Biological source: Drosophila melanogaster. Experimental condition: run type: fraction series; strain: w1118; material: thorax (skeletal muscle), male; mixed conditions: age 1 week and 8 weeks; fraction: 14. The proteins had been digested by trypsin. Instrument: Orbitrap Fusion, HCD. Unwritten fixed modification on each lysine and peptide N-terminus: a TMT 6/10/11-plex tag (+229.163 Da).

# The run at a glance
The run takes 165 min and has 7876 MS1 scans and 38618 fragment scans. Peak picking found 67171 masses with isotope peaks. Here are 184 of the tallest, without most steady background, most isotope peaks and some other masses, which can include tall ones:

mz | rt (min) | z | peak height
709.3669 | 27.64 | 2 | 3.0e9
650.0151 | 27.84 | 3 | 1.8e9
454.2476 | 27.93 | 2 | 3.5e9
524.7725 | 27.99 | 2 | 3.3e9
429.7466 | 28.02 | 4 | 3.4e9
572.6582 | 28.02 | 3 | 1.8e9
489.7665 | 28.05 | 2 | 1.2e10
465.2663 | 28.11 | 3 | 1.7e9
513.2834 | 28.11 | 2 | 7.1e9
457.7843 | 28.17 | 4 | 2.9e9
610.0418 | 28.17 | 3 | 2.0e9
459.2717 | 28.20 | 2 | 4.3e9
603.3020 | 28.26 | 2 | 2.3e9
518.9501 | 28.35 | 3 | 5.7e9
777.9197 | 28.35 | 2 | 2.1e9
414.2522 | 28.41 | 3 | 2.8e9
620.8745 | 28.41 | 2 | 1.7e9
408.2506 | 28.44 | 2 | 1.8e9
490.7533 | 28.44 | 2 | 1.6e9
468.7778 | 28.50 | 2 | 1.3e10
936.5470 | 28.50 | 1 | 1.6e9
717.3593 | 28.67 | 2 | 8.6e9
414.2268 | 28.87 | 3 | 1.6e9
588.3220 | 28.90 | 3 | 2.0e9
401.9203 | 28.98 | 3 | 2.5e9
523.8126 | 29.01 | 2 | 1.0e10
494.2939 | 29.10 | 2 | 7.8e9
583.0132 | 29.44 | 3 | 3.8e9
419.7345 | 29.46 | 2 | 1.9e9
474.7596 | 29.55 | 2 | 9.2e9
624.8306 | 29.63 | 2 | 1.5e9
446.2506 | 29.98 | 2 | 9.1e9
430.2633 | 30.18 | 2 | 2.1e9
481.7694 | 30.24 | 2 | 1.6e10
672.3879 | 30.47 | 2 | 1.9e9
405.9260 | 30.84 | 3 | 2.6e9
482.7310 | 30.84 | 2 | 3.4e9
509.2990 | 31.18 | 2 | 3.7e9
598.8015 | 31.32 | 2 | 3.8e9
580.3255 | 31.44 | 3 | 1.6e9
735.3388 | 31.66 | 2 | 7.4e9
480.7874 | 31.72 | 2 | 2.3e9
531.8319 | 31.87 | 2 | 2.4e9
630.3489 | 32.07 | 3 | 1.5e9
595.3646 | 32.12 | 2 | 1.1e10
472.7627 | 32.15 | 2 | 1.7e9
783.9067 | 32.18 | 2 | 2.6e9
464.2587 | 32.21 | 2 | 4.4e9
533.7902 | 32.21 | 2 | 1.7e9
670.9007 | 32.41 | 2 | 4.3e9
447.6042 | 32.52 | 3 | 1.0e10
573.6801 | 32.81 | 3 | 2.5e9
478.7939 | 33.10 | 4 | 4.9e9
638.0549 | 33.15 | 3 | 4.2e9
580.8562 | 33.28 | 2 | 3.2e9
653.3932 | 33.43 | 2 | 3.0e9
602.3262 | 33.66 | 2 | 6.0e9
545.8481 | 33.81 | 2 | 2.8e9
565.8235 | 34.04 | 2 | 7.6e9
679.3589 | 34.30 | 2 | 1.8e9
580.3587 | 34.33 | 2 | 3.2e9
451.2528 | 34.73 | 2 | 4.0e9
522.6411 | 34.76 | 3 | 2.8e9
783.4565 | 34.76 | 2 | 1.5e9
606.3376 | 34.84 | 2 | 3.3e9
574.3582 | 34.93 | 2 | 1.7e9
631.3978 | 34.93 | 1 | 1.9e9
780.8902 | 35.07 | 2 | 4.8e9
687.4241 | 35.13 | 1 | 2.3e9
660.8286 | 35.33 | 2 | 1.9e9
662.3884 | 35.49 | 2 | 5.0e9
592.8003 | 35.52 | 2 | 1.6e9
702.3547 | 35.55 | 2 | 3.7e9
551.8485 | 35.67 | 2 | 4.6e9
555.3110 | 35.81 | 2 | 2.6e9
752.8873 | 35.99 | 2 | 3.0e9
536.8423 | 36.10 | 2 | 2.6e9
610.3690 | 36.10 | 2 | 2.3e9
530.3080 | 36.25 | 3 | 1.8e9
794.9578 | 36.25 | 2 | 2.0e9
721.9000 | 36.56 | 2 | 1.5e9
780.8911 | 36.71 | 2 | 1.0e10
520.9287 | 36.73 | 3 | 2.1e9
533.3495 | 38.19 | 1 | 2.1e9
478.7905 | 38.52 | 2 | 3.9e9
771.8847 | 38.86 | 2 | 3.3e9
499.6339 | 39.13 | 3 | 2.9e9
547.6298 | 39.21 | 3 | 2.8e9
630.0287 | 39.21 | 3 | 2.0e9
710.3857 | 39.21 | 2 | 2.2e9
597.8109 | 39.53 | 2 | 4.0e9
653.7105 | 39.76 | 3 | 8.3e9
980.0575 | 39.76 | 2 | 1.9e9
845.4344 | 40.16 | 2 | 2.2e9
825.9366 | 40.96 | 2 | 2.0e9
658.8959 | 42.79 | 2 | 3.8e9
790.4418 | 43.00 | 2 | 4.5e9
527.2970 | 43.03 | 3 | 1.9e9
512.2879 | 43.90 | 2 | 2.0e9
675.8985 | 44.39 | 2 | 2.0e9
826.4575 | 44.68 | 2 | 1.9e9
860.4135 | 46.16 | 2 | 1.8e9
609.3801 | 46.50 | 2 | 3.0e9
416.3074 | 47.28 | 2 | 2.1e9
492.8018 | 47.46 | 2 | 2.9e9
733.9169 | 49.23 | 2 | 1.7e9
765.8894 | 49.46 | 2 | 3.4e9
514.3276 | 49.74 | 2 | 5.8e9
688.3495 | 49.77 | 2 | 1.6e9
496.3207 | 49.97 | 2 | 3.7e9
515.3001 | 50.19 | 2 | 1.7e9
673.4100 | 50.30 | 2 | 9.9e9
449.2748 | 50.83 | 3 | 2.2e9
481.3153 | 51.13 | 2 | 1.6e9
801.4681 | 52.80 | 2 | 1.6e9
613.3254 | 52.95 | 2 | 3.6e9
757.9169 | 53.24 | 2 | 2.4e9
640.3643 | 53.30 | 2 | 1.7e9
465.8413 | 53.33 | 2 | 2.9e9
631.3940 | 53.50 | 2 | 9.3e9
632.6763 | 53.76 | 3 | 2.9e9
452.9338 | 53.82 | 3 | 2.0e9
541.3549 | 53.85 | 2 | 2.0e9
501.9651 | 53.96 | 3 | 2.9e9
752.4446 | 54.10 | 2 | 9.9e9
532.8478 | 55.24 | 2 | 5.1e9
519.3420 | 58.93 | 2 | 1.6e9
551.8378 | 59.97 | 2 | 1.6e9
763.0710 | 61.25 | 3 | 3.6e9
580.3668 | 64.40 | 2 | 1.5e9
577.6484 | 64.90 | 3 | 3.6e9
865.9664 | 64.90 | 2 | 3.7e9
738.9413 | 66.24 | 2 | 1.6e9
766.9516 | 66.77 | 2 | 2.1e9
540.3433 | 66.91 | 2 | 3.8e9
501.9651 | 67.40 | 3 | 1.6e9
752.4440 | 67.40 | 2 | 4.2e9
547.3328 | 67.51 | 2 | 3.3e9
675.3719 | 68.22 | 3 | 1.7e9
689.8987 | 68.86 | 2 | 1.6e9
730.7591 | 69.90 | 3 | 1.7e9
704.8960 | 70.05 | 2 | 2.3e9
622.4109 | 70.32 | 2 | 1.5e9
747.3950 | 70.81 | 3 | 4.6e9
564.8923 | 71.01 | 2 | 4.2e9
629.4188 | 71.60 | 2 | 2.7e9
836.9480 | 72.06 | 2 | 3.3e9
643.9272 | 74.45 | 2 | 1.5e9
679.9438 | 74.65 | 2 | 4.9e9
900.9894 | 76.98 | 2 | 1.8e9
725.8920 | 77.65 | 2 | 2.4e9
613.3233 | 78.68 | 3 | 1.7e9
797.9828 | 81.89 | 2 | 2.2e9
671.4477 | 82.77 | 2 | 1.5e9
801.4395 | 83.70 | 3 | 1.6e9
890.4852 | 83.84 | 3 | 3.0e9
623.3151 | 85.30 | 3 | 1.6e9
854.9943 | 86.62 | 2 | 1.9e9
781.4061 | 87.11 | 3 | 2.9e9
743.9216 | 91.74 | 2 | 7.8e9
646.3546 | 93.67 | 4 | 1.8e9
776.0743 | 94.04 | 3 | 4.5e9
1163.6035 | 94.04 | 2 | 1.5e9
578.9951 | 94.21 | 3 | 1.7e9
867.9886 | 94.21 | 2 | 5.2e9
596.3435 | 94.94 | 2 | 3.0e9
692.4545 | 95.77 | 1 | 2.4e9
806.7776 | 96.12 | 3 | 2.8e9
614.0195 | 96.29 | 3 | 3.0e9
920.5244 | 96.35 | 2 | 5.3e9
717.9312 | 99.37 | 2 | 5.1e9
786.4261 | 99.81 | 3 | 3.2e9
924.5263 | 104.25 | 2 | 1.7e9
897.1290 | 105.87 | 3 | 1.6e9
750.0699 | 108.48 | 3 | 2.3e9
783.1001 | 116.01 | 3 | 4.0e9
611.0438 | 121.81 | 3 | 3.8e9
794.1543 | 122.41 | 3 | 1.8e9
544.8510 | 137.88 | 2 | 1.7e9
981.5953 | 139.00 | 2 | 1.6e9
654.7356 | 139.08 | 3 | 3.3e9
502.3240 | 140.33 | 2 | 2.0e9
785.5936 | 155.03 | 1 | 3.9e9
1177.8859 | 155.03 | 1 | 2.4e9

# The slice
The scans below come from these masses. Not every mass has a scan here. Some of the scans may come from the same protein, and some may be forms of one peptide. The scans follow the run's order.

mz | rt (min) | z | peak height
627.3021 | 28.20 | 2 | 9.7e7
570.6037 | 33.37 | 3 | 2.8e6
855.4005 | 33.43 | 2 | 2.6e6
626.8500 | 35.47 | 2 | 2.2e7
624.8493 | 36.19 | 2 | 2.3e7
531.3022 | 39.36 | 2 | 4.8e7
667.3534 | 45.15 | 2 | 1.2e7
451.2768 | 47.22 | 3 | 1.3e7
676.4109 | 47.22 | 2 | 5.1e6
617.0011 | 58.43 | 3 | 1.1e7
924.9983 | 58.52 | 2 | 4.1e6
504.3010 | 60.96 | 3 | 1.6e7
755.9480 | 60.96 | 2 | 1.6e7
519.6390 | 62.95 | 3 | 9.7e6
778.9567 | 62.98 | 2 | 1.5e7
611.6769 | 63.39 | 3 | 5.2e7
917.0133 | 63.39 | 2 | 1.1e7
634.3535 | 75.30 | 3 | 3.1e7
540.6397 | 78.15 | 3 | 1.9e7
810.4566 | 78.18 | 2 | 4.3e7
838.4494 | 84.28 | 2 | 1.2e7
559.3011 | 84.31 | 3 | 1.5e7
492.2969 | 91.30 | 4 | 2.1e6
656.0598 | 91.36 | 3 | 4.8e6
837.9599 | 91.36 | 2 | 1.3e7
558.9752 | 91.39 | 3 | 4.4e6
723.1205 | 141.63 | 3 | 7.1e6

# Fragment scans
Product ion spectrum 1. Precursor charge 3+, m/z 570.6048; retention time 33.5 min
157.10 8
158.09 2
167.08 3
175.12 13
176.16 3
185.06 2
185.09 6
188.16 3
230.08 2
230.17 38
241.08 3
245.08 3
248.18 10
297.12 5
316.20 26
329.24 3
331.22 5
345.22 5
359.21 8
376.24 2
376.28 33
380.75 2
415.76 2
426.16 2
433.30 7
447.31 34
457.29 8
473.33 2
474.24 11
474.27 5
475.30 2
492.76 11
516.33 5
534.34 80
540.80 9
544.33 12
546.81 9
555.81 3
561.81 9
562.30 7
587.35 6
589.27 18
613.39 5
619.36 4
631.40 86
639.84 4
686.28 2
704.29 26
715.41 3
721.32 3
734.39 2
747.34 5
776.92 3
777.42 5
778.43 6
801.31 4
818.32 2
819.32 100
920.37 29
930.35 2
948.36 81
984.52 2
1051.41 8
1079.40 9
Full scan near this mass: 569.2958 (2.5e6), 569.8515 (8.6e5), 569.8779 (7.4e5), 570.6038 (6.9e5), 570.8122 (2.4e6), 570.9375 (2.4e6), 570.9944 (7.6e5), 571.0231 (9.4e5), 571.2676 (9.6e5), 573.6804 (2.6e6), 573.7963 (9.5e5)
Marked peaks:
y1 +K: 376.28
y2 +A: 447.31
y3 +S: 534.34
y4 +P: 631.40
y4²⁺: 316.20
b1 +E: 359.21
b2 +D: 474.24
b3 +D: 589.27
b4 +D: 704.29
b5 +D: 819.32
b6 +E: 948.36
b7 +M: 1079.40
y3-H2O: 516.33
y4-H2O: 613.39
b4-H2O: 686.28
b5-H2O: 801.31
b6-H2O: 930.35
a1: 331.22
a6: 920.37
a7: 1051.41
internal PS-CO: 157.10
internal PS-H2O: 167.08
internal PS: 185.09
internal DE: 245.08
tag ion: 230.17
Candidates, best first:
1. EDDDDEMPSAK - near certain, 99%

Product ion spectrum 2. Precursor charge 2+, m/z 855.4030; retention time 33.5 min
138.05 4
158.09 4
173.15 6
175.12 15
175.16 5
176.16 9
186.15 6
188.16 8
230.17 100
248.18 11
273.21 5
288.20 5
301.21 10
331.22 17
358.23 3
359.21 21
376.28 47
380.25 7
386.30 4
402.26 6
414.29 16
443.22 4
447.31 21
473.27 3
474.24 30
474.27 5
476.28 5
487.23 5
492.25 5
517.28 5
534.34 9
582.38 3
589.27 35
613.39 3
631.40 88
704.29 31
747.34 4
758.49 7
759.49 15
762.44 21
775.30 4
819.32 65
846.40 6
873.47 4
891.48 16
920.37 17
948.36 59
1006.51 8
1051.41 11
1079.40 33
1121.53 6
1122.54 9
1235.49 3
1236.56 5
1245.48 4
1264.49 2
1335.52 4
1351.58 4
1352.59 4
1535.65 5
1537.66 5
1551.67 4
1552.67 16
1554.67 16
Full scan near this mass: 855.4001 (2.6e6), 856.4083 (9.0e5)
The same neutral mass as scan 1, at another charge and at about the same time. Recurring here: that scan's b4, b5, b6, b7, y1, y2, y3 and y4.
Marked peaks:
y1 +K: 376.28
y2 +A: 447.31
y3 +S: 534.34
y4 +P: 631.40
y5 +M: 762.44
y6 +E: 891.48
y7 +D: 1006.51
y8 +D: 1121.53
y9 +D: 1236.56
y10 +D: 1351.58
b1 +E: 359.21
b2 +D: 474.24
b3 +D: 589.27
b4 +D: 704.29
b5 +D: 819.32
b6 +E: 948.36
b7 +M: 1079.40
y4-H2O: 613.39
y6-H2O: 873.47
b9-H2O: 1245.48
a1: 331.22
a6: 920.37
a7: 1051.41
prec-H2O²⁺: 846.40
tag ion: 230.17
y10 iso1: 1352.59
Candidates, best first:
1. EDDDDEMPSAK - near certain, 99%

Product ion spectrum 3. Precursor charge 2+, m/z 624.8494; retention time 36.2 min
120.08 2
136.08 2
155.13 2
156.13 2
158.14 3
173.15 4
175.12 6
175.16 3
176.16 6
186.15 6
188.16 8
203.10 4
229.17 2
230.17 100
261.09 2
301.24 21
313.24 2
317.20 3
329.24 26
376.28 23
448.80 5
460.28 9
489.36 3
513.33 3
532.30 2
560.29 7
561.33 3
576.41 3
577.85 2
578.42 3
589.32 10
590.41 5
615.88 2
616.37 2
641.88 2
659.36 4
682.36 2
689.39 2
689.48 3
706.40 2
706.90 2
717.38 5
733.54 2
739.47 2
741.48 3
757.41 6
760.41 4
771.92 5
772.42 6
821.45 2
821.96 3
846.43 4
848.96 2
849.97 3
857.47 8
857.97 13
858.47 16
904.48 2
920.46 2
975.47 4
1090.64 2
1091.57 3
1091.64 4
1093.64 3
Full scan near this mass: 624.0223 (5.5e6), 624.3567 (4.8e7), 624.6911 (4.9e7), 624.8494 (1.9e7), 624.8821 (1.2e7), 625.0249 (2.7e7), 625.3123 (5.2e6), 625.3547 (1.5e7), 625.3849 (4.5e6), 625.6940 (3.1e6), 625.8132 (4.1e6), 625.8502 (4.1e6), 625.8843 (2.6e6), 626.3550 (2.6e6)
Marked peaks:
y1 +R: 175.12
y8: 920.46
b1 +V: 329.24
b5: 757.41
b6 +F: 904.48
a1: 301.24
imm(F): 120.08
tag ion: 230.17
Candidates, best first:
1. VQGENFVAR - very likely, 95%

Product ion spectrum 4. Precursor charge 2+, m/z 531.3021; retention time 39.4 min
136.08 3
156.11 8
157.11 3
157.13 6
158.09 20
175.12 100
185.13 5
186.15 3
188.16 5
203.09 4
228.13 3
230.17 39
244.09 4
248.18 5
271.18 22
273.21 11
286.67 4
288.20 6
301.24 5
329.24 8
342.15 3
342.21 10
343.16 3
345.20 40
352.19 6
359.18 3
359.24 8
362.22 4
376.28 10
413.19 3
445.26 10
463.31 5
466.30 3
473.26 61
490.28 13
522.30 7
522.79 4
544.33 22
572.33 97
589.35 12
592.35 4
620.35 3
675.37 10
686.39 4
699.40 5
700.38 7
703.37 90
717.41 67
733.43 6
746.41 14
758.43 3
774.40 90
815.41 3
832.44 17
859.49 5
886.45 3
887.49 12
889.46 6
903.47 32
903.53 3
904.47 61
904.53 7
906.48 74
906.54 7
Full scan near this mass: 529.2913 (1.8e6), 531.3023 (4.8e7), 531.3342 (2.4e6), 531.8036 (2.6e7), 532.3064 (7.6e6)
Marked peaks:
y1 +R: 175.12
y2 +L: 288.20
y3 +A: 359.24
y4 +M: 490.28
y5 +V: 589.35
y6 +Q: 717.41
b1 +D: 345.20
b2 +Q: 473.26
b3 +V: 572.33
b4 +M: 703.37
b5 +A: 774.40
b6 +L: 887.49
y1-H2O: 157.11
y1-NH3: 158.09
y2-NH3: 271.18
y3-NH3: 342.21
y5-NH3²⁺: 286.67
y6-NH3: 700.38
a2: 445.26
a3: 544.33
a4: 675.37
a5: 746.41
a6: 859.49
prec-H2O²⁺: 522.30
prec-NH3²⁺: 522.79
internal AL-CO: 157.13
internal AL: 185.13
internal MA: 203.09
internal QV: 228.13
internal QVM: 359.18
tag ion: 230.17
Candidates, best first:
1. DQVMALR - near certain, 99%

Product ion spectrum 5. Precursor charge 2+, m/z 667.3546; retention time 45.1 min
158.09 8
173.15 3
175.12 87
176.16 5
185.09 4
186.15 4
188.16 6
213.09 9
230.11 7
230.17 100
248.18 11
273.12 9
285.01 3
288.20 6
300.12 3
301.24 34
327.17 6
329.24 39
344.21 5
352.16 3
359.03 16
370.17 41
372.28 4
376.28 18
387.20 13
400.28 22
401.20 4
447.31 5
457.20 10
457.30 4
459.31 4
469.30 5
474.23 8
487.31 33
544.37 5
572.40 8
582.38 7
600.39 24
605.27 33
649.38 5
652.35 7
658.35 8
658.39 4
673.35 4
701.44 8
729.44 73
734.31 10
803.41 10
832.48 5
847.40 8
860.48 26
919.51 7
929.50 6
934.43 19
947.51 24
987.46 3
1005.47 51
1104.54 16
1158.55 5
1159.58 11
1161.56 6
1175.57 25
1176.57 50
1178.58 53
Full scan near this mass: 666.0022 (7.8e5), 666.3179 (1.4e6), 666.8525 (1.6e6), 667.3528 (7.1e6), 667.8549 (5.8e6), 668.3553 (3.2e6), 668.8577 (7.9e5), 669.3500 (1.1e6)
Marked peaks:
y1 +R: 175.12
y3 +PD: 387.20
y4 +S: 474.23
y5 +M: 605.27
y6 +E: 734.31
y7 +I: 847.40
y8 +S: 934.43
y9 +A: 1005.47
b1 +V: 329.24
b2 +A: 400.28
b3 +S: 487.31
b4 +I: 600.39
b5 +E: 729.44
b6 +M: 860.48
b7 +S: 947.51
b9 +PD: 1159.58
y1-NH3: 158.09
y2-NH3: 273.12
y3-NH3: 370.17
y4-NH3: 457.20
y9-H2O: 987.46
b3-H2O: 469.30
b4-H2O: 582.38
b7-H2O: 929.50
a1: 301.24
a2: 372.28
a3: 459.31
a4: 572.40
a5: 701.44
a6: 832.48
a7: 919.51
prec-H2O²⁺: 658.35
internal SP: 185.09
internal PD: 213.09
internal SPD: 300.12
internal ASIE: 401.20
tag ion: 230.17
Candidates, best first:
1. VASIEMSPDR - near certain, 99%

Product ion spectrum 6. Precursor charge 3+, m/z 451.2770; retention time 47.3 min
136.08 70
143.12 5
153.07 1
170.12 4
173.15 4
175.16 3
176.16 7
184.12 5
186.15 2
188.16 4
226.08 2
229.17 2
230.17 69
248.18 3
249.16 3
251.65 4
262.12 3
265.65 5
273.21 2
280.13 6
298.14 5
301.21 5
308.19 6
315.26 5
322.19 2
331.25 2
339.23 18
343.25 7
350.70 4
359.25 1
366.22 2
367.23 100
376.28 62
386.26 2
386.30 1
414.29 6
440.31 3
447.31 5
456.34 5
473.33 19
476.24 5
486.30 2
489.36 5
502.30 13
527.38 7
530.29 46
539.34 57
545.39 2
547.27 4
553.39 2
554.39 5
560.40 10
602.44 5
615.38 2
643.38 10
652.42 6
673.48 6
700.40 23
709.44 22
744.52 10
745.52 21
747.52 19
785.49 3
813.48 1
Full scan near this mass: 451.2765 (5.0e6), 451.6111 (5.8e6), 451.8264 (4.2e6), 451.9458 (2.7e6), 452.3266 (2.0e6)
Marked peaks:
y1 +K: 376.28
y2 +Y: 539.34
y3 +L: 652.42
y4 +G: 709.44
b1 +H: 367.23
b1²⁺: 184.12
b2 +Y: 530.29
b2²⁺: 265.65
b3 +L: 643.38
b3²⁺: 322.19
b4 +G: 700.40
b4²⁺: 350.70
b5 +L: 813.48
y1-NH3: 359.25
a1: 339.23
a2: 502.30
a3: 615.38
a5: 785.49
imm(Y): 136.08
tag ion: 230.17
Candidates, best first:
1. HYLGLYK - near certain, 99%

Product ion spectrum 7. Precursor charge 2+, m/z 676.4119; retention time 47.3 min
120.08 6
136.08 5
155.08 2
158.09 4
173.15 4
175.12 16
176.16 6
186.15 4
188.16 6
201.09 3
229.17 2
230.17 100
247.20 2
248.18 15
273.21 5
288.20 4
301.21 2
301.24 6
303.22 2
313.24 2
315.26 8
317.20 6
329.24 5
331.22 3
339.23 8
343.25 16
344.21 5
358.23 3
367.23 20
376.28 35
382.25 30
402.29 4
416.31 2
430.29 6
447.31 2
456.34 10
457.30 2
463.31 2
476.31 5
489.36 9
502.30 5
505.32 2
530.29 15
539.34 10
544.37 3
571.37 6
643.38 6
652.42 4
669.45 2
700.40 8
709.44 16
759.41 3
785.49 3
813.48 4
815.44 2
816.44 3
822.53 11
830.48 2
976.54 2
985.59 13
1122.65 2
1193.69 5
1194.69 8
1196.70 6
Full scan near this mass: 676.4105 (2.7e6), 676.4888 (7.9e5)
The same neutral mass as scan 6, in a different charge state and at about the same time. Recurring here: scan 6's b2, b3, b4, b5, y1, y2, y3 and y4.
Marked peaks:
y1 +K: 376.28
y2 +Y: 539.34
y3 +L: 652.42
y4 +G: 709.44
y5 +L: 822.53
y6 +Y: 985.59
b1 +H: 367.23
b2 +Y: 530.29
b3 +L: 643.38
b4 +G: 700.40
b5 +L: 813.48
b6 +Y: 976.54
a1: 339.23
a2: 502.30
a5: 785.49
imm(Y): 136.08
tag ion: 230.17
Candidates, best first:
1. HYLGLYK - near certain, 99%

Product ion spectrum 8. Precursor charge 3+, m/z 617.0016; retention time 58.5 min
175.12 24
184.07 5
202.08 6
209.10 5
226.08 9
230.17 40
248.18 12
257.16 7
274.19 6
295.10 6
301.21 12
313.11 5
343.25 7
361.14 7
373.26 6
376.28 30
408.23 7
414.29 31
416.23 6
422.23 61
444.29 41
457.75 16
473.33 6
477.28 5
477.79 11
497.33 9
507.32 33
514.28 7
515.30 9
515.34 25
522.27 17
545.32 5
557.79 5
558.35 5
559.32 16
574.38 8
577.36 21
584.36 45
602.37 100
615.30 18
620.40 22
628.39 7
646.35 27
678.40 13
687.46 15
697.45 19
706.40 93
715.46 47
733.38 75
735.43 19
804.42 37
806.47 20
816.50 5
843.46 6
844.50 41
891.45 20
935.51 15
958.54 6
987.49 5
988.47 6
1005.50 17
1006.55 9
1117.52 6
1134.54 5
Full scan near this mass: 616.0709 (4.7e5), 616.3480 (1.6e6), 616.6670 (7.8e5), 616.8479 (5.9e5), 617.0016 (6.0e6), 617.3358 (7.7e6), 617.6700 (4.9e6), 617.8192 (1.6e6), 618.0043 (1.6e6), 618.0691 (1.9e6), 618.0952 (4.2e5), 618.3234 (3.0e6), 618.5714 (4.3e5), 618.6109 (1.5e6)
Marked peaks:
y1 +R: 175.12
y2 +V: 274.19
y3 +V: 373.26
y4 +A: 444.29
y5 +D: 559.32
y6 +S: 646.35
y7 +S: 733.38
y8 +A: 804.42
y9 +S: 891.45
y10 +N: 1005.50
y11 +E: 1134.54
b1 +A: 301.21
b2 +L: 414.29
b3 +T: 515.34
b4 +S: 602.37
b5 +I: 715.46
b6 +E: 844.50
b7 +N: 958.54
y2-NH3: 257.16
y10-H2O: 987.49
y10-NH3: 988.47
y11-NH3: 1117.52
y12-H2O²⁺: 615.30
b3-H2O: 497.33
b4-H2O: 584.36
b5-H2O: 697.45
a4: 574.38
a5: 687.46
a6: 816.50
internal NS-H2O: 184.07
internal NS: 202.08
internal ASSD: 361.14
tag ion: 230.17
Candidates, best first:
1. ALTSIENSASSDAVVR - near certain, 99%

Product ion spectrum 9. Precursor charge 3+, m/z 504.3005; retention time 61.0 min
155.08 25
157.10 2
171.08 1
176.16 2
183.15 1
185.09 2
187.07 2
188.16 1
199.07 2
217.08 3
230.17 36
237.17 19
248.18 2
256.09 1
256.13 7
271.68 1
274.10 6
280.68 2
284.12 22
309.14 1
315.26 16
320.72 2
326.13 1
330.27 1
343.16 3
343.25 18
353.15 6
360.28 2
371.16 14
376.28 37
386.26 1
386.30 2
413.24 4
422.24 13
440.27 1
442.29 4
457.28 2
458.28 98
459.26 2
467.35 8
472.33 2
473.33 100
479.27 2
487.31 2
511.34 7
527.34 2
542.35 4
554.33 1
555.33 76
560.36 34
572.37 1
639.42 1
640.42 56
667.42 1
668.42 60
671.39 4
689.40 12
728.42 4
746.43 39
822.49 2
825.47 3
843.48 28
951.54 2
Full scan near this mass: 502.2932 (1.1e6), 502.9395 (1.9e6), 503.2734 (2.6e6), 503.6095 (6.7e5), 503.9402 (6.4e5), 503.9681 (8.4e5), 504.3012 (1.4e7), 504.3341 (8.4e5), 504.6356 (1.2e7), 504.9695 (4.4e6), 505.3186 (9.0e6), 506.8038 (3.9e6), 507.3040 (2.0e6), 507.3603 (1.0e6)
Marked peaks:
y1 +K: 376.28
y2 +P: 473.33
y2²⁺: 237.17
y3 +S: 560.36
y3²⁺: 280.68
y4 +E: 689.40
y5 +G: 746.43
y6 +P: 843.48
y6²⁺: 422.24
b1 +I: 343.25
b2 +D: 458.28
b3 +P: 555.33
b4 +I: 668.42
b6 +PG: 822.49
b7 +E: 951.54
y3-H2O: 542.35
y3-H2O²⁺: 271.68
y4-H2O: 671.39
y5-H2O: 728.42
y6-H2O: 825.47
y6-H2O²⁺: 413.24
b2-H2O: 440.27
a1: 315.26
a3: 527.34
a4: 640.42
internal PG: 155.08
internal SP-CO: 157.10
internal SP: 185.09
internal GE: 187.07
internal ES-H2O: 199.07
internal ES: 217.08
internal GES-H2O: 256.09
internal GES: 274.10
internal PGE: 284.12
internal PGES: 371.16
tag ion: 230.17
Candidates, best first:
1. IDPIPGESPK - near certain, 99%

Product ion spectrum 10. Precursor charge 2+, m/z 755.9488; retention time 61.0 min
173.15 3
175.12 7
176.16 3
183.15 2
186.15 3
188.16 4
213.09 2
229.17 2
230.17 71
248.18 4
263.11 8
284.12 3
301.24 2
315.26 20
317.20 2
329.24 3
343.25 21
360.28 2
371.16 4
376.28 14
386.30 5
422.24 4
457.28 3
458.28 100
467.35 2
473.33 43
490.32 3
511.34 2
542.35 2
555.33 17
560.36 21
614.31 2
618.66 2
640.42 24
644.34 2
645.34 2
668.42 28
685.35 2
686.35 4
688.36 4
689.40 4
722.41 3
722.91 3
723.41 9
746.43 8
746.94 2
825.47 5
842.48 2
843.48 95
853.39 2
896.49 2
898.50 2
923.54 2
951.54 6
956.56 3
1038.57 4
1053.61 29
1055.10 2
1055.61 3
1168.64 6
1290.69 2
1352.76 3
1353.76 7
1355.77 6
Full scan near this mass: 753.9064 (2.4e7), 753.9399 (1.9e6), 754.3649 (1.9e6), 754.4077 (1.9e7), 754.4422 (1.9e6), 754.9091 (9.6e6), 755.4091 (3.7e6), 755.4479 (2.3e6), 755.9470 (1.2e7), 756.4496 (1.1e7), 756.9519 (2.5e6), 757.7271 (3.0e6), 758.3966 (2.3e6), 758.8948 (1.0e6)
The same neutral mass as scan 9, in a different charge state and at about the same time. Recurring here: that scan's b7, y1, y2, y3, y4, y5, y6 and y6²⁺.
Marked peaks:
y1 +K: 376.28
y2 +P: 473.33
y3 +S: 560.36
y4 +E: 689.40
y5 +G: 746.43
y6 +P: 843.48
y6²⁺: 422.24
y7 +I: 956.56
y8 +P: 1053.61
y9 +D: 1168.64
b1 +I: 343.25
b2 +D: 458.28
b3 +P: 555.33
b4 +I: 668.42
b7 +PGE: 951.54
b8 +S: 1038.57
y3-H2O: 542.35
y6-H2O: 825.47
a1: 315.26
a4: 640.42
a7: 923.54
prec-H2O²⁺: 746.94
internal DP: 213.09
internal PGE: 284.12
internal PGES: 371.16
tag ion: 230.17
Candidates, best first:
1. IDPIPGESPK - near certain, 99%

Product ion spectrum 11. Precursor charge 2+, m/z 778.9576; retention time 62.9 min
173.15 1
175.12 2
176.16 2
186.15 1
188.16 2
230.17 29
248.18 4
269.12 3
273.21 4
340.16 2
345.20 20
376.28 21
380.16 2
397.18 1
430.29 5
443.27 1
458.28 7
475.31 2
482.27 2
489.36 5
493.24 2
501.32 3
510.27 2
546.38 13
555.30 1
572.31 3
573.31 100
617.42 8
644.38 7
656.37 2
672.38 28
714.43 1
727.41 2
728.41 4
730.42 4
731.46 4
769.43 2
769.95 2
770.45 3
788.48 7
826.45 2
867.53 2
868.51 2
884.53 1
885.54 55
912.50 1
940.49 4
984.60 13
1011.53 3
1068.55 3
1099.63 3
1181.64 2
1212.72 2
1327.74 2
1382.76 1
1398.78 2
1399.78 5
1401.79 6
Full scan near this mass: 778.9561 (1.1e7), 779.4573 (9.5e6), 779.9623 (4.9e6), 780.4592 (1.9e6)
Marked peaks:
y1 +K: 376.28
y2 +L: 489.36
y3 +G: 546.38
y4 +A: 617.42
y5 +N: 731.46
y6 +G: 788.48
y7 +P: 885.54
y7²⁺: 443.27
y8 +V: 984.60
y9 +D: 1099.63
y10 +L: 1212.72
b1 +D: 345.20
b2 +L: 458.28
b3 +D: 573.31
b4 +V: 672.38
b5 +P: 769.43
b6 +G: 826.45
b7 +N: 940.49
b8 +A: 1011.53
b9 +G: 1068.55
b10 +L: 1181.64
y5-NH3: 714.43
y7-NH3: 868.51
b3-H2O: 555.30
a2: 430.29
a4: 644.38
a7: 912.50
prec-H2O²⁺: 769.95
prec-NH3²⁺: 770.45
internal PGN: 269.12
internal PGNA: 340.16
internal PGNAG: 397.18
internal PGNAGL: 510.27
tag ion: 230.17
Candidates, best first:
1. DLDVPGNAGLK - near certain, 99%

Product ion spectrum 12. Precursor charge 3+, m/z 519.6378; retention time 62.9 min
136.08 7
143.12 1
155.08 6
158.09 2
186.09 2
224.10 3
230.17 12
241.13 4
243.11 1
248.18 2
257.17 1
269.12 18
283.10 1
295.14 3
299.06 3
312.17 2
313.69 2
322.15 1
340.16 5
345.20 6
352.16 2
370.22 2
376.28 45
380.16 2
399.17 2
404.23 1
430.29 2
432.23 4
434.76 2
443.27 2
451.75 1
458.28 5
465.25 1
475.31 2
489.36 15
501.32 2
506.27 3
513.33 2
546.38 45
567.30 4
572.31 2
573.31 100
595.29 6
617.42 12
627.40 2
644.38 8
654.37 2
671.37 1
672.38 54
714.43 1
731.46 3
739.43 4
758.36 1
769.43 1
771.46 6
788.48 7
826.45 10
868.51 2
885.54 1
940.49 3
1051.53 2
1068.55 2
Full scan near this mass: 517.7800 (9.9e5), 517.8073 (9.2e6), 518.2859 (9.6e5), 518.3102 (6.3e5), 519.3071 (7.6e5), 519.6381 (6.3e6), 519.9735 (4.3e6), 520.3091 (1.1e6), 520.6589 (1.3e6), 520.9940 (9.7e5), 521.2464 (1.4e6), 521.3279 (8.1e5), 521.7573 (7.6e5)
The same neutral mass as scan 11, in a different charge state and at about the same time. Shared peaks include that scan's y1, y2, y3, y4, y5, y6, y7 and y7²⁺.
Marked peaks:
y1 +K: 376.28
y2 +L: 489.36
y3 +G: 546.38
y4 +A: 617.42
y5 +N: 731.46
y6 +G: 788.48
y7 +P: 885.54
y7²⁺: 443.27
b1 +D: 345.20
b2 +L: 458.28
b3 +D: 573.31
b4 +V: 672.38
b5 +P: 769.43
b6 +G: 826.45
b7 +N: 940.49
b9 +AG: 1068.55
y5-NH3: 714.43
y6-NH3: 771.46
y7-NH3: 868.51
y7-NH3²⁺: 434.76
b4-H2O: 654.37
b9-NH3: 1051.53
a2: 430.29
a4: 644.38
internal PG: 155.08
internal NA-CO: 158.09
internal NA: 186.09
internal GNA: 243.11
internal PGN: 269.12
internal PGNA: 340.16
tag ion: 230.17
Candidates, best first:
1. DLDVPGNAGLK - near certain, 99%

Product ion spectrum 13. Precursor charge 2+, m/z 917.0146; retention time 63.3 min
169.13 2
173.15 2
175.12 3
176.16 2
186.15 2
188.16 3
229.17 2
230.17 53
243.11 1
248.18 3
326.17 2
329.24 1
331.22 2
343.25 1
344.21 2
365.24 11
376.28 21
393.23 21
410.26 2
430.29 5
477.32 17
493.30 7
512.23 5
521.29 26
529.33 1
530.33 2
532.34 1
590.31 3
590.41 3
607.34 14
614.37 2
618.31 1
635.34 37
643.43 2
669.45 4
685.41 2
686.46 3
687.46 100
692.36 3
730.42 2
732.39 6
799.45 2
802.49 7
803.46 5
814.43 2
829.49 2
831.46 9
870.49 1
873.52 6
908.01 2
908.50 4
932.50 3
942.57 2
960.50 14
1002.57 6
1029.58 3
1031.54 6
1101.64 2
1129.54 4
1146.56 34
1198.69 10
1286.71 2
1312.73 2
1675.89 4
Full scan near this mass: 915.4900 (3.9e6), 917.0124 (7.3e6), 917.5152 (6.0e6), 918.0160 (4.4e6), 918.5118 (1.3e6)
Marked peaks:
y1 +K: 376.28
y2 +T: 477.32
y3 +L: 590.41
y4 +P: 687.46
y5 +D: 802.49
y6 +A: 873.52
y7 +E: 1002.57
y8 +V: 1101.64
y9 +P: 1198.69
y10 +N: 1312.73
b1 +Y: 393.23
b2 +Q: 521.29
b3 +N: 635.34
b4 +P: 732.39
b5 +V: 831.46
b6 +E: 960.50
b7 +A: 1031.54
b8 +D: 1146.56
y4-H2O: 669.45
b3-NH3: 618.31
b5-NH3: 814.43
b8-NH3: 1129.54
a1: 365.24
a2: 493.30
a3: 607.34
a5: 803.46
a6: 932.50
prec-H2O²⁺: 908.01
prec-NH3²⁺: 908.50
internal QN: 243.11
internal PVE: 326.17
internal PVEAD: 512.23
tag ion: 230.17
Candidates, best first:
1. YQNPVEADPLTK - near certain, 99%

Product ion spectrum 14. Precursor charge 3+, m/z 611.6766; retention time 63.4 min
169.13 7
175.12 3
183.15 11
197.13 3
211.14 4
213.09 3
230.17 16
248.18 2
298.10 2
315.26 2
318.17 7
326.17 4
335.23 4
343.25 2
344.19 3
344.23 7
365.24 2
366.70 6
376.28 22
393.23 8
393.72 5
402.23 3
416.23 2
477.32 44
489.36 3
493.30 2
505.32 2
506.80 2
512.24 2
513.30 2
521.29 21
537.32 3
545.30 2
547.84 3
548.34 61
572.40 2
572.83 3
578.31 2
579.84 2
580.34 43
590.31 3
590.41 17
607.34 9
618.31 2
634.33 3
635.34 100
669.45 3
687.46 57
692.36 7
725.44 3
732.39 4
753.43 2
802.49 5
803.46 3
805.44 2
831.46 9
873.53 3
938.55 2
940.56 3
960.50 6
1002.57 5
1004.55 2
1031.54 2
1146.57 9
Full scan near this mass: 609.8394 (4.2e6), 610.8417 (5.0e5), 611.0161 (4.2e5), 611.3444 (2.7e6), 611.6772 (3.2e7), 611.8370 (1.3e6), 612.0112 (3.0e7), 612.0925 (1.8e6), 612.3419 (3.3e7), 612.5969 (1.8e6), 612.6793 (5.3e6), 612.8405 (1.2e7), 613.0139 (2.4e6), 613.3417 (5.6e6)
The same neutral mass as scan 13, at another charge and at about the same time. The peaks in common include scan 13's b8, y1, y2, y3, y4, y5, y6 and y7.
Marked peaks:
y1 +K: 376.28
y2 +T: 477.32
y3 +L: 590.41
y4 +P: 687.46
y4²⁺: 344.23
y5 +D: 802.49
y6 +A: 873.53
y7 +E: 1002.57
b1 +Y: 393.23
b2 +Q: 521.29
b3 +N: 635.34
b4 +P: 732.39
b5 +V: 831.46
b6 +E: 960.50
b7 +A: 1031.54
b8 +D: 1146.57
y3-H2O: 572.40
y4-H2O: 669.45
y4-H2O²⁺: 335.23
b3-NH3: 618.31
a1: 365.24
a2: 493.30
a3: 607.34
a5: 803.46
internal PV-CO: 169.13
internal PL-CO: 183.15
internal PV: 197.13
internal PL: 211.14
internal DP: 213.09
internal PVE: 326.17
internal PVEAD: 512.24
tag ion: 230.17
Candidates, best first:
1. YQNPVEADPLTK - near certain, 99%

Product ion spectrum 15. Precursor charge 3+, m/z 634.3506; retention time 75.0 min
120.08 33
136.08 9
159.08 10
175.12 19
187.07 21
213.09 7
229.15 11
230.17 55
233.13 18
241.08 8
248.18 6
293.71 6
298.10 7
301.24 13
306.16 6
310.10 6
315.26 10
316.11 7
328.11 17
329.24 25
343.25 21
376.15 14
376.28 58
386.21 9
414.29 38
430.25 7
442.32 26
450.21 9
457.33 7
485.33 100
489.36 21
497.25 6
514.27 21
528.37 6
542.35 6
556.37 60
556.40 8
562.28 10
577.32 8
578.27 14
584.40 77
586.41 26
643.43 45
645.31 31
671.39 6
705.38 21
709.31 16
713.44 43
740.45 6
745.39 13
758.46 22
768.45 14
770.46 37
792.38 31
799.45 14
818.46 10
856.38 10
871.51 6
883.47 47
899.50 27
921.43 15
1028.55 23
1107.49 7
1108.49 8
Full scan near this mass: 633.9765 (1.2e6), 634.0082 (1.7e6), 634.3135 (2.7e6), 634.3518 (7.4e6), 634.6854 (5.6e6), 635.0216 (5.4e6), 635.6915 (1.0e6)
Marked peaks:
y1 +K: 376.28
y2 +I: 489.36
y3 +P: 586.41
y3²⁺: 293.71
y4 +G: 643.43
y5 +D: 758.46
b1 +V: 329.24
b2 +L: 442.32
b3 +N: 556.37
b5 +PD: 768.45
b6 +D: 883.47
y5-H2O: 740.45
a1: 301.24
a3: 528.37
internal PDD: 328.11
internal DPY: 376.15
imm(Y): 136.08
tag ion: 230.17
Candidates, best first:
1. VLNPDDPYDGPIK - near certain, 99%

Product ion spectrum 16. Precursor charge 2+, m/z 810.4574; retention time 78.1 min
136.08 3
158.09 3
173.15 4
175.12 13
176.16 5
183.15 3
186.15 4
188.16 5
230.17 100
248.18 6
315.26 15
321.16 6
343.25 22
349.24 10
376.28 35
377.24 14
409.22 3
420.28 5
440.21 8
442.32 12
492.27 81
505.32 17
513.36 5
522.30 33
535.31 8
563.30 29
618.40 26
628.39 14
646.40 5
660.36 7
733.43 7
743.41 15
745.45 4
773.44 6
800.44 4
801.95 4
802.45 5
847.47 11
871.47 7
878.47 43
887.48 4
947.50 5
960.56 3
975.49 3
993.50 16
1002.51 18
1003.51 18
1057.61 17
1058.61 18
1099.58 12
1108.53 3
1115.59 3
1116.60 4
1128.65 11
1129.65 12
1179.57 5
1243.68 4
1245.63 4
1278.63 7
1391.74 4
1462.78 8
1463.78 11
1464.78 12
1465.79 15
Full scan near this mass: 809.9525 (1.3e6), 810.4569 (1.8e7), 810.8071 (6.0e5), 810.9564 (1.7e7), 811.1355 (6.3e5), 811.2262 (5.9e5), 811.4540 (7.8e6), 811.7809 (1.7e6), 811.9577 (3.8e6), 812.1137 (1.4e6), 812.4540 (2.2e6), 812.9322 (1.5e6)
Marked peaks:
y1 +K: 376.28
y2 +E: 505.32
y3 +I: 618.40
y4 +D: 733.43
y5 +N: 847.47
y6 +I: 960.56
y7 +P: 1057.61
y8 +A: 1128.65
y9 +D: 1243.68
b1 +F: 377.24
b2 +D: 492.27
b3 +A: 563.30
b4 +P: 660.36
b5 +I: 773.44
b6 +N: 887.48
b7 +D: 1002.51
b8 +I: 1115.59
a1: 349.24
a3: 535.31
a5: 745.45
prec-NH3²⁺: 801.95
internal PIND: 440.21
tag ion: 230.17
prec-NH3²⁺ iso1: 802.45
b7 iso1: 1003.51
y7 iso1: 1058.61
b8 iso1: 1116.60
y8 iso1: 1129.65
Candidates, best first:
1. FDAPINDIEK - near certain, 99%

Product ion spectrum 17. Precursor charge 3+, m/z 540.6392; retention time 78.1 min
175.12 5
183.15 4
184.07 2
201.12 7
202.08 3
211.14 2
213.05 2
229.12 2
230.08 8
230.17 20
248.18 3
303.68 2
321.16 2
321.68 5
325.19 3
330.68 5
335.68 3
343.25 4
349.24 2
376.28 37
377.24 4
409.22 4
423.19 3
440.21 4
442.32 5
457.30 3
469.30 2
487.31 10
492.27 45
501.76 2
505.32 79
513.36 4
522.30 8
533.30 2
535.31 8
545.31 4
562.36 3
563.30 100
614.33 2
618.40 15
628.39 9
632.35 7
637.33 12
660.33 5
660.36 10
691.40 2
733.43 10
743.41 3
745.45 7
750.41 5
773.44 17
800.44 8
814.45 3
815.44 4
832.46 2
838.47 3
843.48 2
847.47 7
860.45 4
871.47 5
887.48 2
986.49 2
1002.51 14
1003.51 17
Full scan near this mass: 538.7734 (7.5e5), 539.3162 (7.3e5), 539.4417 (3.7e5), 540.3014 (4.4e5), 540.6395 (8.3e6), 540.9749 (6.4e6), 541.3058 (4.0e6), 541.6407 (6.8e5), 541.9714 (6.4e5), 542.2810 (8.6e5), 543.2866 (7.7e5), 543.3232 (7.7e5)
The same neutral mass as scan 16, in a different charge state and at about the same time. Shared peaks include that scan's b5, b6, b7, y1, y2, y3, y4 and y5.
Marked peaks:
y1 +K: 376.28
y2 +E: 505.32
y3 +I: 618.40
y4 +D: 733.43
y5 +N: 847.47
b1 +F: 377.24
b2 +D: 492.27
b3 +A: 563.30
b4 +P: 660.36
b5 +I: 773.44
b6 +N: 887.48
b7 +D: 1002.51
y2-H2O: 487.31
a1: 349.24
a3: 535.31
a5: 745.45
internal PI-CO: 183.15
internal DI-CO: 201.12
internal ND-CO: 202.08
internal PI: 211.14
internal DI: 229.12
internal ND: 230.08
internal PIN: 325.19
internal PIND: 440.21
tag ion: 230.17
b7 iso1: 1003.51
Candidates, best first:
1. FDAPINDIEK - near certain, 99%

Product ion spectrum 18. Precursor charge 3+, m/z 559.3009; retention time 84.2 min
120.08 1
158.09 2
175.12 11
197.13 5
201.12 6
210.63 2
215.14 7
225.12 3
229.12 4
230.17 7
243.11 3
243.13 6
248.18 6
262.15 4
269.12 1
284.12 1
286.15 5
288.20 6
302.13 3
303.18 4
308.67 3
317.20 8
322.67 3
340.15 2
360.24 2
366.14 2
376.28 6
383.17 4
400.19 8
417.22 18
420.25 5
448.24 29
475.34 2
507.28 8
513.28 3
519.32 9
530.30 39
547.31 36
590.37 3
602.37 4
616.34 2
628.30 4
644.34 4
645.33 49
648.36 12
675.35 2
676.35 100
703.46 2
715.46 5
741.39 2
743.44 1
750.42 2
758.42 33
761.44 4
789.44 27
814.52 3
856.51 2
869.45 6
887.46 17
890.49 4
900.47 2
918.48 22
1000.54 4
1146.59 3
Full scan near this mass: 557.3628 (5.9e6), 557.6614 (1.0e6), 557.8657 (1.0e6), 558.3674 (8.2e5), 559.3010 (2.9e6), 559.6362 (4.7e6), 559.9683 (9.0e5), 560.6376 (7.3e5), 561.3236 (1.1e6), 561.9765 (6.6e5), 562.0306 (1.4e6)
Marked peaks:
y1 +R: 175.12
y2 +Q: 303.18
y3 +N: 417.22
y4 +I: 530.30
y5 +D: 645.33
y6 +L: 758.42
y7 +E: 887.46
y8 +L: 1000.54
b1 +S: 317.20
b2 +M: 448.24
b3 +V: 547.31
b4 +E: 676.35
b5 +L: 789.44
b6 +E: 918.48
b8 +LD: 1146.59
y1-NH3: 158.09
y2-NH3: 286.15
y3-NH3: 400.19
y4-NH3: 513.28
y5-NH3: 628.30
y6-NH3: 741.39
y7-H2O: 869.45
b6-H2O: 900.47
a2: 420.25
a3: 519.32
a4: 648.36
a5: 761.44
a6: 890.49
internal VE-CO: 201.12
internal EL-CO: 215.14
internal EL-H2O: 225.12
internal VE: 229.12
internal NQ: 243.11
internal EL: 243.13
tag ion: 230.17
Candidates, best first:
1. SMVELELDINQR - near certain, 99%

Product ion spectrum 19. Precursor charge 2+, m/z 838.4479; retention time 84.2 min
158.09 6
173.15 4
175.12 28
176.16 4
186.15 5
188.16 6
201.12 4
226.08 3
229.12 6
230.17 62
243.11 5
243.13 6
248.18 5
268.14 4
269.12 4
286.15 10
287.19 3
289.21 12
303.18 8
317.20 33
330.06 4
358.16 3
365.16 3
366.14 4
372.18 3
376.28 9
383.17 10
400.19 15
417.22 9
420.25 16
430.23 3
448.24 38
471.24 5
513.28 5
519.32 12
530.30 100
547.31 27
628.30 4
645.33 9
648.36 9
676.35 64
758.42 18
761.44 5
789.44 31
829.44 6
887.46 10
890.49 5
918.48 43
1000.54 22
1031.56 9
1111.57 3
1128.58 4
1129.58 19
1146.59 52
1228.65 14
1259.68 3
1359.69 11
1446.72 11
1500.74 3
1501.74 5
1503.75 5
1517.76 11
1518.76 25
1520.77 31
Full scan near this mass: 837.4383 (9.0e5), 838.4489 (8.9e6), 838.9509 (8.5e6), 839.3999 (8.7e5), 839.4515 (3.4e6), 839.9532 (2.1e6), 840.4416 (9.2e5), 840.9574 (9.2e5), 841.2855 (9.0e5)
The same neutral mass as scan 18, in a different charge state and at about the same time. The peaks in common include scan 18's y1, y2, y3, y4, y5, y6, y7 and y8.
Marked peaks:
y1 +R: 175.12
y2 +Q: 303.18
y3 +N: 417.22
y4 +I: 530.30
y5 +D: 645.33
y6 +L: 758.42
y7 +E: 887.46
y8 +L: 1000.54
y9 +E: 1129.58
y10 +V: 1228.65
y11 +M: 1359.69
b1 +S: 317.20
b2 +M: 448.24
b3 +V: 547.31
b4 +E: 676.35
b5 +L: 789.44
b6 +E: 918.48
b7 +L: 1031.56
b8 +D: 1146.59
b9 +I: 1259.68
y1-NH3: 158.09
y2-NH3: 286.15
y3-NH3: 400.19
y4-NH3: 513.28
y5-NH3: 628.30
y9-H2O: 1111.57
b2-H2O: 430.23
b8-H2O: 1128.58
a1: 289.21
a2: 420.25
a3: 519.32
a4: 648.36
a5: 761.44
a6: 890.49
prec-H2O²⁺: 829.44
internal VE-CO: 201.12
internal VE: 229.12
internal NQ: 243.11
internal EL: 243.13
internal ELD: 358.16
internal ELE: 372.18
internal VELE: 471.24
tag ion: 230.17
Candidates, best first:
1. SMVELELDINQR - near certain, 99%

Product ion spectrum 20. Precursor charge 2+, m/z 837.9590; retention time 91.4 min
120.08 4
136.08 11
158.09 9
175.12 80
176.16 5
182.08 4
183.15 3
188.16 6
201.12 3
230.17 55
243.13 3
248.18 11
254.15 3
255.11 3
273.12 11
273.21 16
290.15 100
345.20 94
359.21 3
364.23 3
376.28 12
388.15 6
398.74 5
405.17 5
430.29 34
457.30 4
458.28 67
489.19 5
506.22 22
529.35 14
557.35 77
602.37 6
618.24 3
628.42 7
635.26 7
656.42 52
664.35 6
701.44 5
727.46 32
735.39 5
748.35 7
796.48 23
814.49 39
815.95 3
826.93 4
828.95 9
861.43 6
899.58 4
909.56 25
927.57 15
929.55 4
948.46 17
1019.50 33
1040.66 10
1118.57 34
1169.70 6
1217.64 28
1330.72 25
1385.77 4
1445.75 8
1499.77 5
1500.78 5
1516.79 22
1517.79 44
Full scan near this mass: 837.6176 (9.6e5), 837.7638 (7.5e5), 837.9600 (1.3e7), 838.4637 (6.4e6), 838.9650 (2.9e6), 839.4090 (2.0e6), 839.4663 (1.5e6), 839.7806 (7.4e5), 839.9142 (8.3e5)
Marked peaks:
y1 +R: 175.12
y2 +D: 290.15
y3 +D: 405.17
y4 +T: 506.22
y5 +E: 635.26
y6 +I: 748.35
y7 +L: 861.43
y8 +S: 948.46
y9 +A: 1019.50
y10 +V: 1118.57
y11 +V: 1217.64
y12 +I: 1330.72
b1 +D: 345.20
b2 +I: 458.28
b3 +V: 557.35
b4 +V: 656.42
b5 +A: 727.46
b6 +S: 814.49
b7 +L: 927.57
b8 +I: 1040.66
b9 +E: 1169.70
b11 +TD: 1385.77
y1-NH3: 158.09
y2-NH3: 273.12
y3-NH3: 388.15
y4-NH3: 489.19
y5-NH3: 618.24
b6-H2O: 796.48
b7-H2O: 909.56
a2: 430.29
a3: 529.35
a4: 628.42
a7: 899.58
prec-H2O²⁺: 828.95
internal SL: 201.12
internal IE: 243.13
tag ion: 230.17
Candidates, best first:
1. DIVVASLIETDDR - near certain, 99%

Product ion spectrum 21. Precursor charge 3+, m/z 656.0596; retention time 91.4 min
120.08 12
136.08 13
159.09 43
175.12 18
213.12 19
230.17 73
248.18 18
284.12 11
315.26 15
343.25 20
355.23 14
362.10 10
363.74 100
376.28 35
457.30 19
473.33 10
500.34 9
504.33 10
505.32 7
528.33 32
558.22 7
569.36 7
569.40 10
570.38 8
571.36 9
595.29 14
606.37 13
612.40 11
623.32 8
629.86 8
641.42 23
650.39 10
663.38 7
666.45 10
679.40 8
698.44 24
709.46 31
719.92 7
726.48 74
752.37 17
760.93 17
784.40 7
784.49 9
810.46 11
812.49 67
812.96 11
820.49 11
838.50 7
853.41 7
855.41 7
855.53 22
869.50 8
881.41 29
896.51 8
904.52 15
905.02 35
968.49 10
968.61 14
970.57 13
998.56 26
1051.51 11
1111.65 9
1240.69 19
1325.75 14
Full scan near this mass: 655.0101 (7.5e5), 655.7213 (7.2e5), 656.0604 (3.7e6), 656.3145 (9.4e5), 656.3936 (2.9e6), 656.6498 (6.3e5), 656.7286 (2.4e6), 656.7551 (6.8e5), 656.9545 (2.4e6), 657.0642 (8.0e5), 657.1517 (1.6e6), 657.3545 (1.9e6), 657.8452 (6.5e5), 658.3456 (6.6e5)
Marked peaks:
y1 +R: 175.12
y4 +PPK: 726.48
y4²⁺: 363.74
y5 +E: 855.53
y6 +I: 968.61
y9 +GNW: 1325.75
y9²⁺: 663.38
y10²⁺ +L: 719.92
b1 +L: 343.25
b2 +N: 457.30
b3 +A: 528.33
b4 +L: 641.42
b5 +G: 698.44
b6 +N: 812.49
b7 +W: 998.56
b8 +I: 1111.65
b9 +E: 1240.69
y3-NH3: 612.40
y4-NH3: 709.46
y4-NH3²⁺: 355.23
y5-NH3: 838.50
a1: 315.26
a3: 500.34
a6: 784.49
a7: 970.57
prec-NH3³⁺: 650.39
imm(W): 159.09
tag ion: 230.17
Candidates, best first:
1. LNALGNWIEPPKR - near certain, 99%

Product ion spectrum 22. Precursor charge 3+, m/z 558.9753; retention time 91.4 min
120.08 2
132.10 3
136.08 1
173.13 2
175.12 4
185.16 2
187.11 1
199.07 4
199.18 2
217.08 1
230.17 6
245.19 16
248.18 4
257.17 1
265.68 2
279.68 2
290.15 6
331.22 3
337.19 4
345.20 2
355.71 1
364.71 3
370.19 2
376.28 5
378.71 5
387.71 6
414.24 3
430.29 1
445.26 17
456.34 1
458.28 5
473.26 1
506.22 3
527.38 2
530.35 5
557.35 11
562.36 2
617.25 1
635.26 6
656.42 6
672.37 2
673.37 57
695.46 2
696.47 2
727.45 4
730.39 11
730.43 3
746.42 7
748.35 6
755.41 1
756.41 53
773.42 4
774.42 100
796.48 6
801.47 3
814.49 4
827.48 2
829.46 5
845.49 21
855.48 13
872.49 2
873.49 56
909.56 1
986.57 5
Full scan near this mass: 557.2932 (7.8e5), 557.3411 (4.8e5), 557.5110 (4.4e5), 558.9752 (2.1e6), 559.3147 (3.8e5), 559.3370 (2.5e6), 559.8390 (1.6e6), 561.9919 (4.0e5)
The same neutral mass as scan 20, in a different charge state and at about the same time. Shared peaks include that scan's b4, b5, b6, y1, y2, y4, y5 and y6.
Marked peaks:
y1 +R: 175.12
y2 +D: 290.15
y4 +TD: 506.22
y5 +E: 635.26
y6 +I: 748.35
b1 +D: 345.20
b2 +I: 458.28
b3 +V: 557.35
b4 +V: 656.42
b5 +A: 727.45
b6 +S: 814.49
y5-H2O: 617.25
b6-H2O: 796.48
b7-H2O: 909.56
a2: 430.29
tag ion: 230.17
Candidates, best first:
1. DIVVASLIETDDR - very likely, 90%

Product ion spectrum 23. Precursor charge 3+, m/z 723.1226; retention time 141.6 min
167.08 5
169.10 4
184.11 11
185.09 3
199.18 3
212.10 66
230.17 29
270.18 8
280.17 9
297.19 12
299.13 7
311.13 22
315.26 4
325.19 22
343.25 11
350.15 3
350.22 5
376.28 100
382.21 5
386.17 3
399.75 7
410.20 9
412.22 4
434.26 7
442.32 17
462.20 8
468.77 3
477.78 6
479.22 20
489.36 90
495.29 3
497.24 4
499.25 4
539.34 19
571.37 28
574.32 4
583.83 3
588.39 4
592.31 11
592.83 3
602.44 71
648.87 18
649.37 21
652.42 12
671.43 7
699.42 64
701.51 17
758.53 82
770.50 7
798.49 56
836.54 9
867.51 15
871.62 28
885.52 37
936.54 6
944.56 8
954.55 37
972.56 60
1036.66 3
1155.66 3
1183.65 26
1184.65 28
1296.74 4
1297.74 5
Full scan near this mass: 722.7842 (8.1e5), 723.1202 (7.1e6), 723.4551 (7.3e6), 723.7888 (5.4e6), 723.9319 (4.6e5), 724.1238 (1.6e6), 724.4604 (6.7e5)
Marked peaks:
y1 +K: 376.28
y2 +L: 489.36
y3 +L: 602.44
y4 +V: 701.51
y5 +G: 758.53
y6 +L: 871.62
b1 +L: 343.25
b2 +V: 442.32
b3 +E: 571.37
b4 +Q: 699.42
b5 +V: 798.49
b6 +S: 885.52
b7 +S: 972.56
b9 +PN: 1183.65
b10 +I: 1296.74
b6-H2O: 867.51
b7-H2O: 954.55
a1: 315.26
a4: 671.43
a5: 770.50
a7: 944.56
a9: 1155.66
internal SP-H2O: 167.08
internal PN-CO: 184.11
internal SP: 185.09
internal PN: 212.10
internal LGV: 270.18
internal SPN: 299.13
internal PNI: 325.19
internal SSPN: 386.17
internal SPNI: 412.22
internal PNILG: 495.29
tag ion: 230.17
b9 iso1: 1184.65
b10 iso1: 1297.74
Candidates, best first:
1. LVEQVSSPNILGVLLK - near certain, 99%

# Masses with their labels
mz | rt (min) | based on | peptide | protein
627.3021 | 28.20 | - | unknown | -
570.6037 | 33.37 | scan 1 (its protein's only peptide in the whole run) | EDDDDEMPSAK | Fcp1 (rests on one peptide)
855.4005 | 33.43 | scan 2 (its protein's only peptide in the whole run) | EDDDDEMPSAK | Fcp1 (rests on one peptide)
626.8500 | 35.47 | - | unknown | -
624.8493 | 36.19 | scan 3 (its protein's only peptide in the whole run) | VQGENFVAR | BaraA1 (rests on one peptide)
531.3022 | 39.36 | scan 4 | DQVMALR | alpha-Est1
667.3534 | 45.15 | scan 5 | VASIEMSPDR | Lsd-2
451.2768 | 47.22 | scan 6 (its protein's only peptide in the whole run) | HYLGLYK | Gmppa (rests on one peptide)
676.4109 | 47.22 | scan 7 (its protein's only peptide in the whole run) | HYLGLYK | Gmppa (rests on one peptide)
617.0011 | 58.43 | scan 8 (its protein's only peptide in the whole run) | ALTSIENSASSDAVVR | Uncharacterized protein, isoform A (Q9W039) (rests on one peptide)
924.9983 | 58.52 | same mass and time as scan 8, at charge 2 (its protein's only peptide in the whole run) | ALTSIENSASSDAVVR | Uncharacterized protein, isoform A (Q9W039) (rests on one peptide)
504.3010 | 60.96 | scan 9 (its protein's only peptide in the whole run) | IDPIPGESPK | eIF5B (rests on one peptide)
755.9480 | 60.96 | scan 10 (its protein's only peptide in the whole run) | IDPIPGESPK | eIF5B (rests on one peptide)
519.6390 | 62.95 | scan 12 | DLDVPGNAGLK | alpha-Est1
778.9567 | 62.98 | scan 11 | DLDVPGNAGLK | alpha-Est1
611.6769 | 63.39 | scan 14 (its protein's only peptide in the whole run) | YQNPVEADPLTK | Ykt6 (rests on one peptide)
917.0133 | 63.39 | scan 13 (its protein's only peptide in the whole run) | YQNPVEADPLTK | Ykt6 (rests on one peptide)
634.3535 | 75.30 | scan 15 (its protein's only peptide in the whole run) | VLNPDDPYDGPIK | AspRS-m (rests on one peptide)
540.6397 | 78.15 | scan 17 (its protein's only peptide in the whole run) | FDAPINDIEK | RpS15Ab (rests on one peptide)
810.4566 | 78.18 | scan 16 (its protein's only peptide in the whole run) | FDAPINDIEK | RpS15Ab (rests on one peptide)
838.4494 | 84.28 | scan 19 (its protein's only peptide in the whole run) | SMVELELDINQR | Usp5 (rests on one peptide)
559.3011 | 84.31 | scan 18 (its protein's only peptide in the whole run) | SMVELELDINQR | Usp5 (rests on one peptide)
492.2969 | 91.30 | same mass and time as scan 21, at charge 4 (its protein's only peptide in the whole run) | LNALGNWIEPPKR | Iswi (rests on one peptide)
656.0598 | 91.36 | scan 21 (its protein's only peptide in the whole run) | LNALGNWIEPPKR | Iswi (rests on one peptide)
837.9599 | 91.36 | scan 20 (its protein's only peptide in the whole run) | DIVVASLIETDDR | lt (rests on one peptide)
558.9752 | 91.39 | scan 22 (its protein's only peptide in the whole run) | DIVVASLIETDDR | lt (rests on one peptide)
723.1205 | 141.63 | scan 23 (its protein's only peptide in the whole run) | LVEQVSSPNILGVLLK | Noc2 (rests on one peptide)

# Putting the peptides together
- Scans 4, 11 and 12: 2 peptides of carboxylesterase (alpha-Est1, Q9VIC3). These scans cover residues 180-197 of its 565 residues.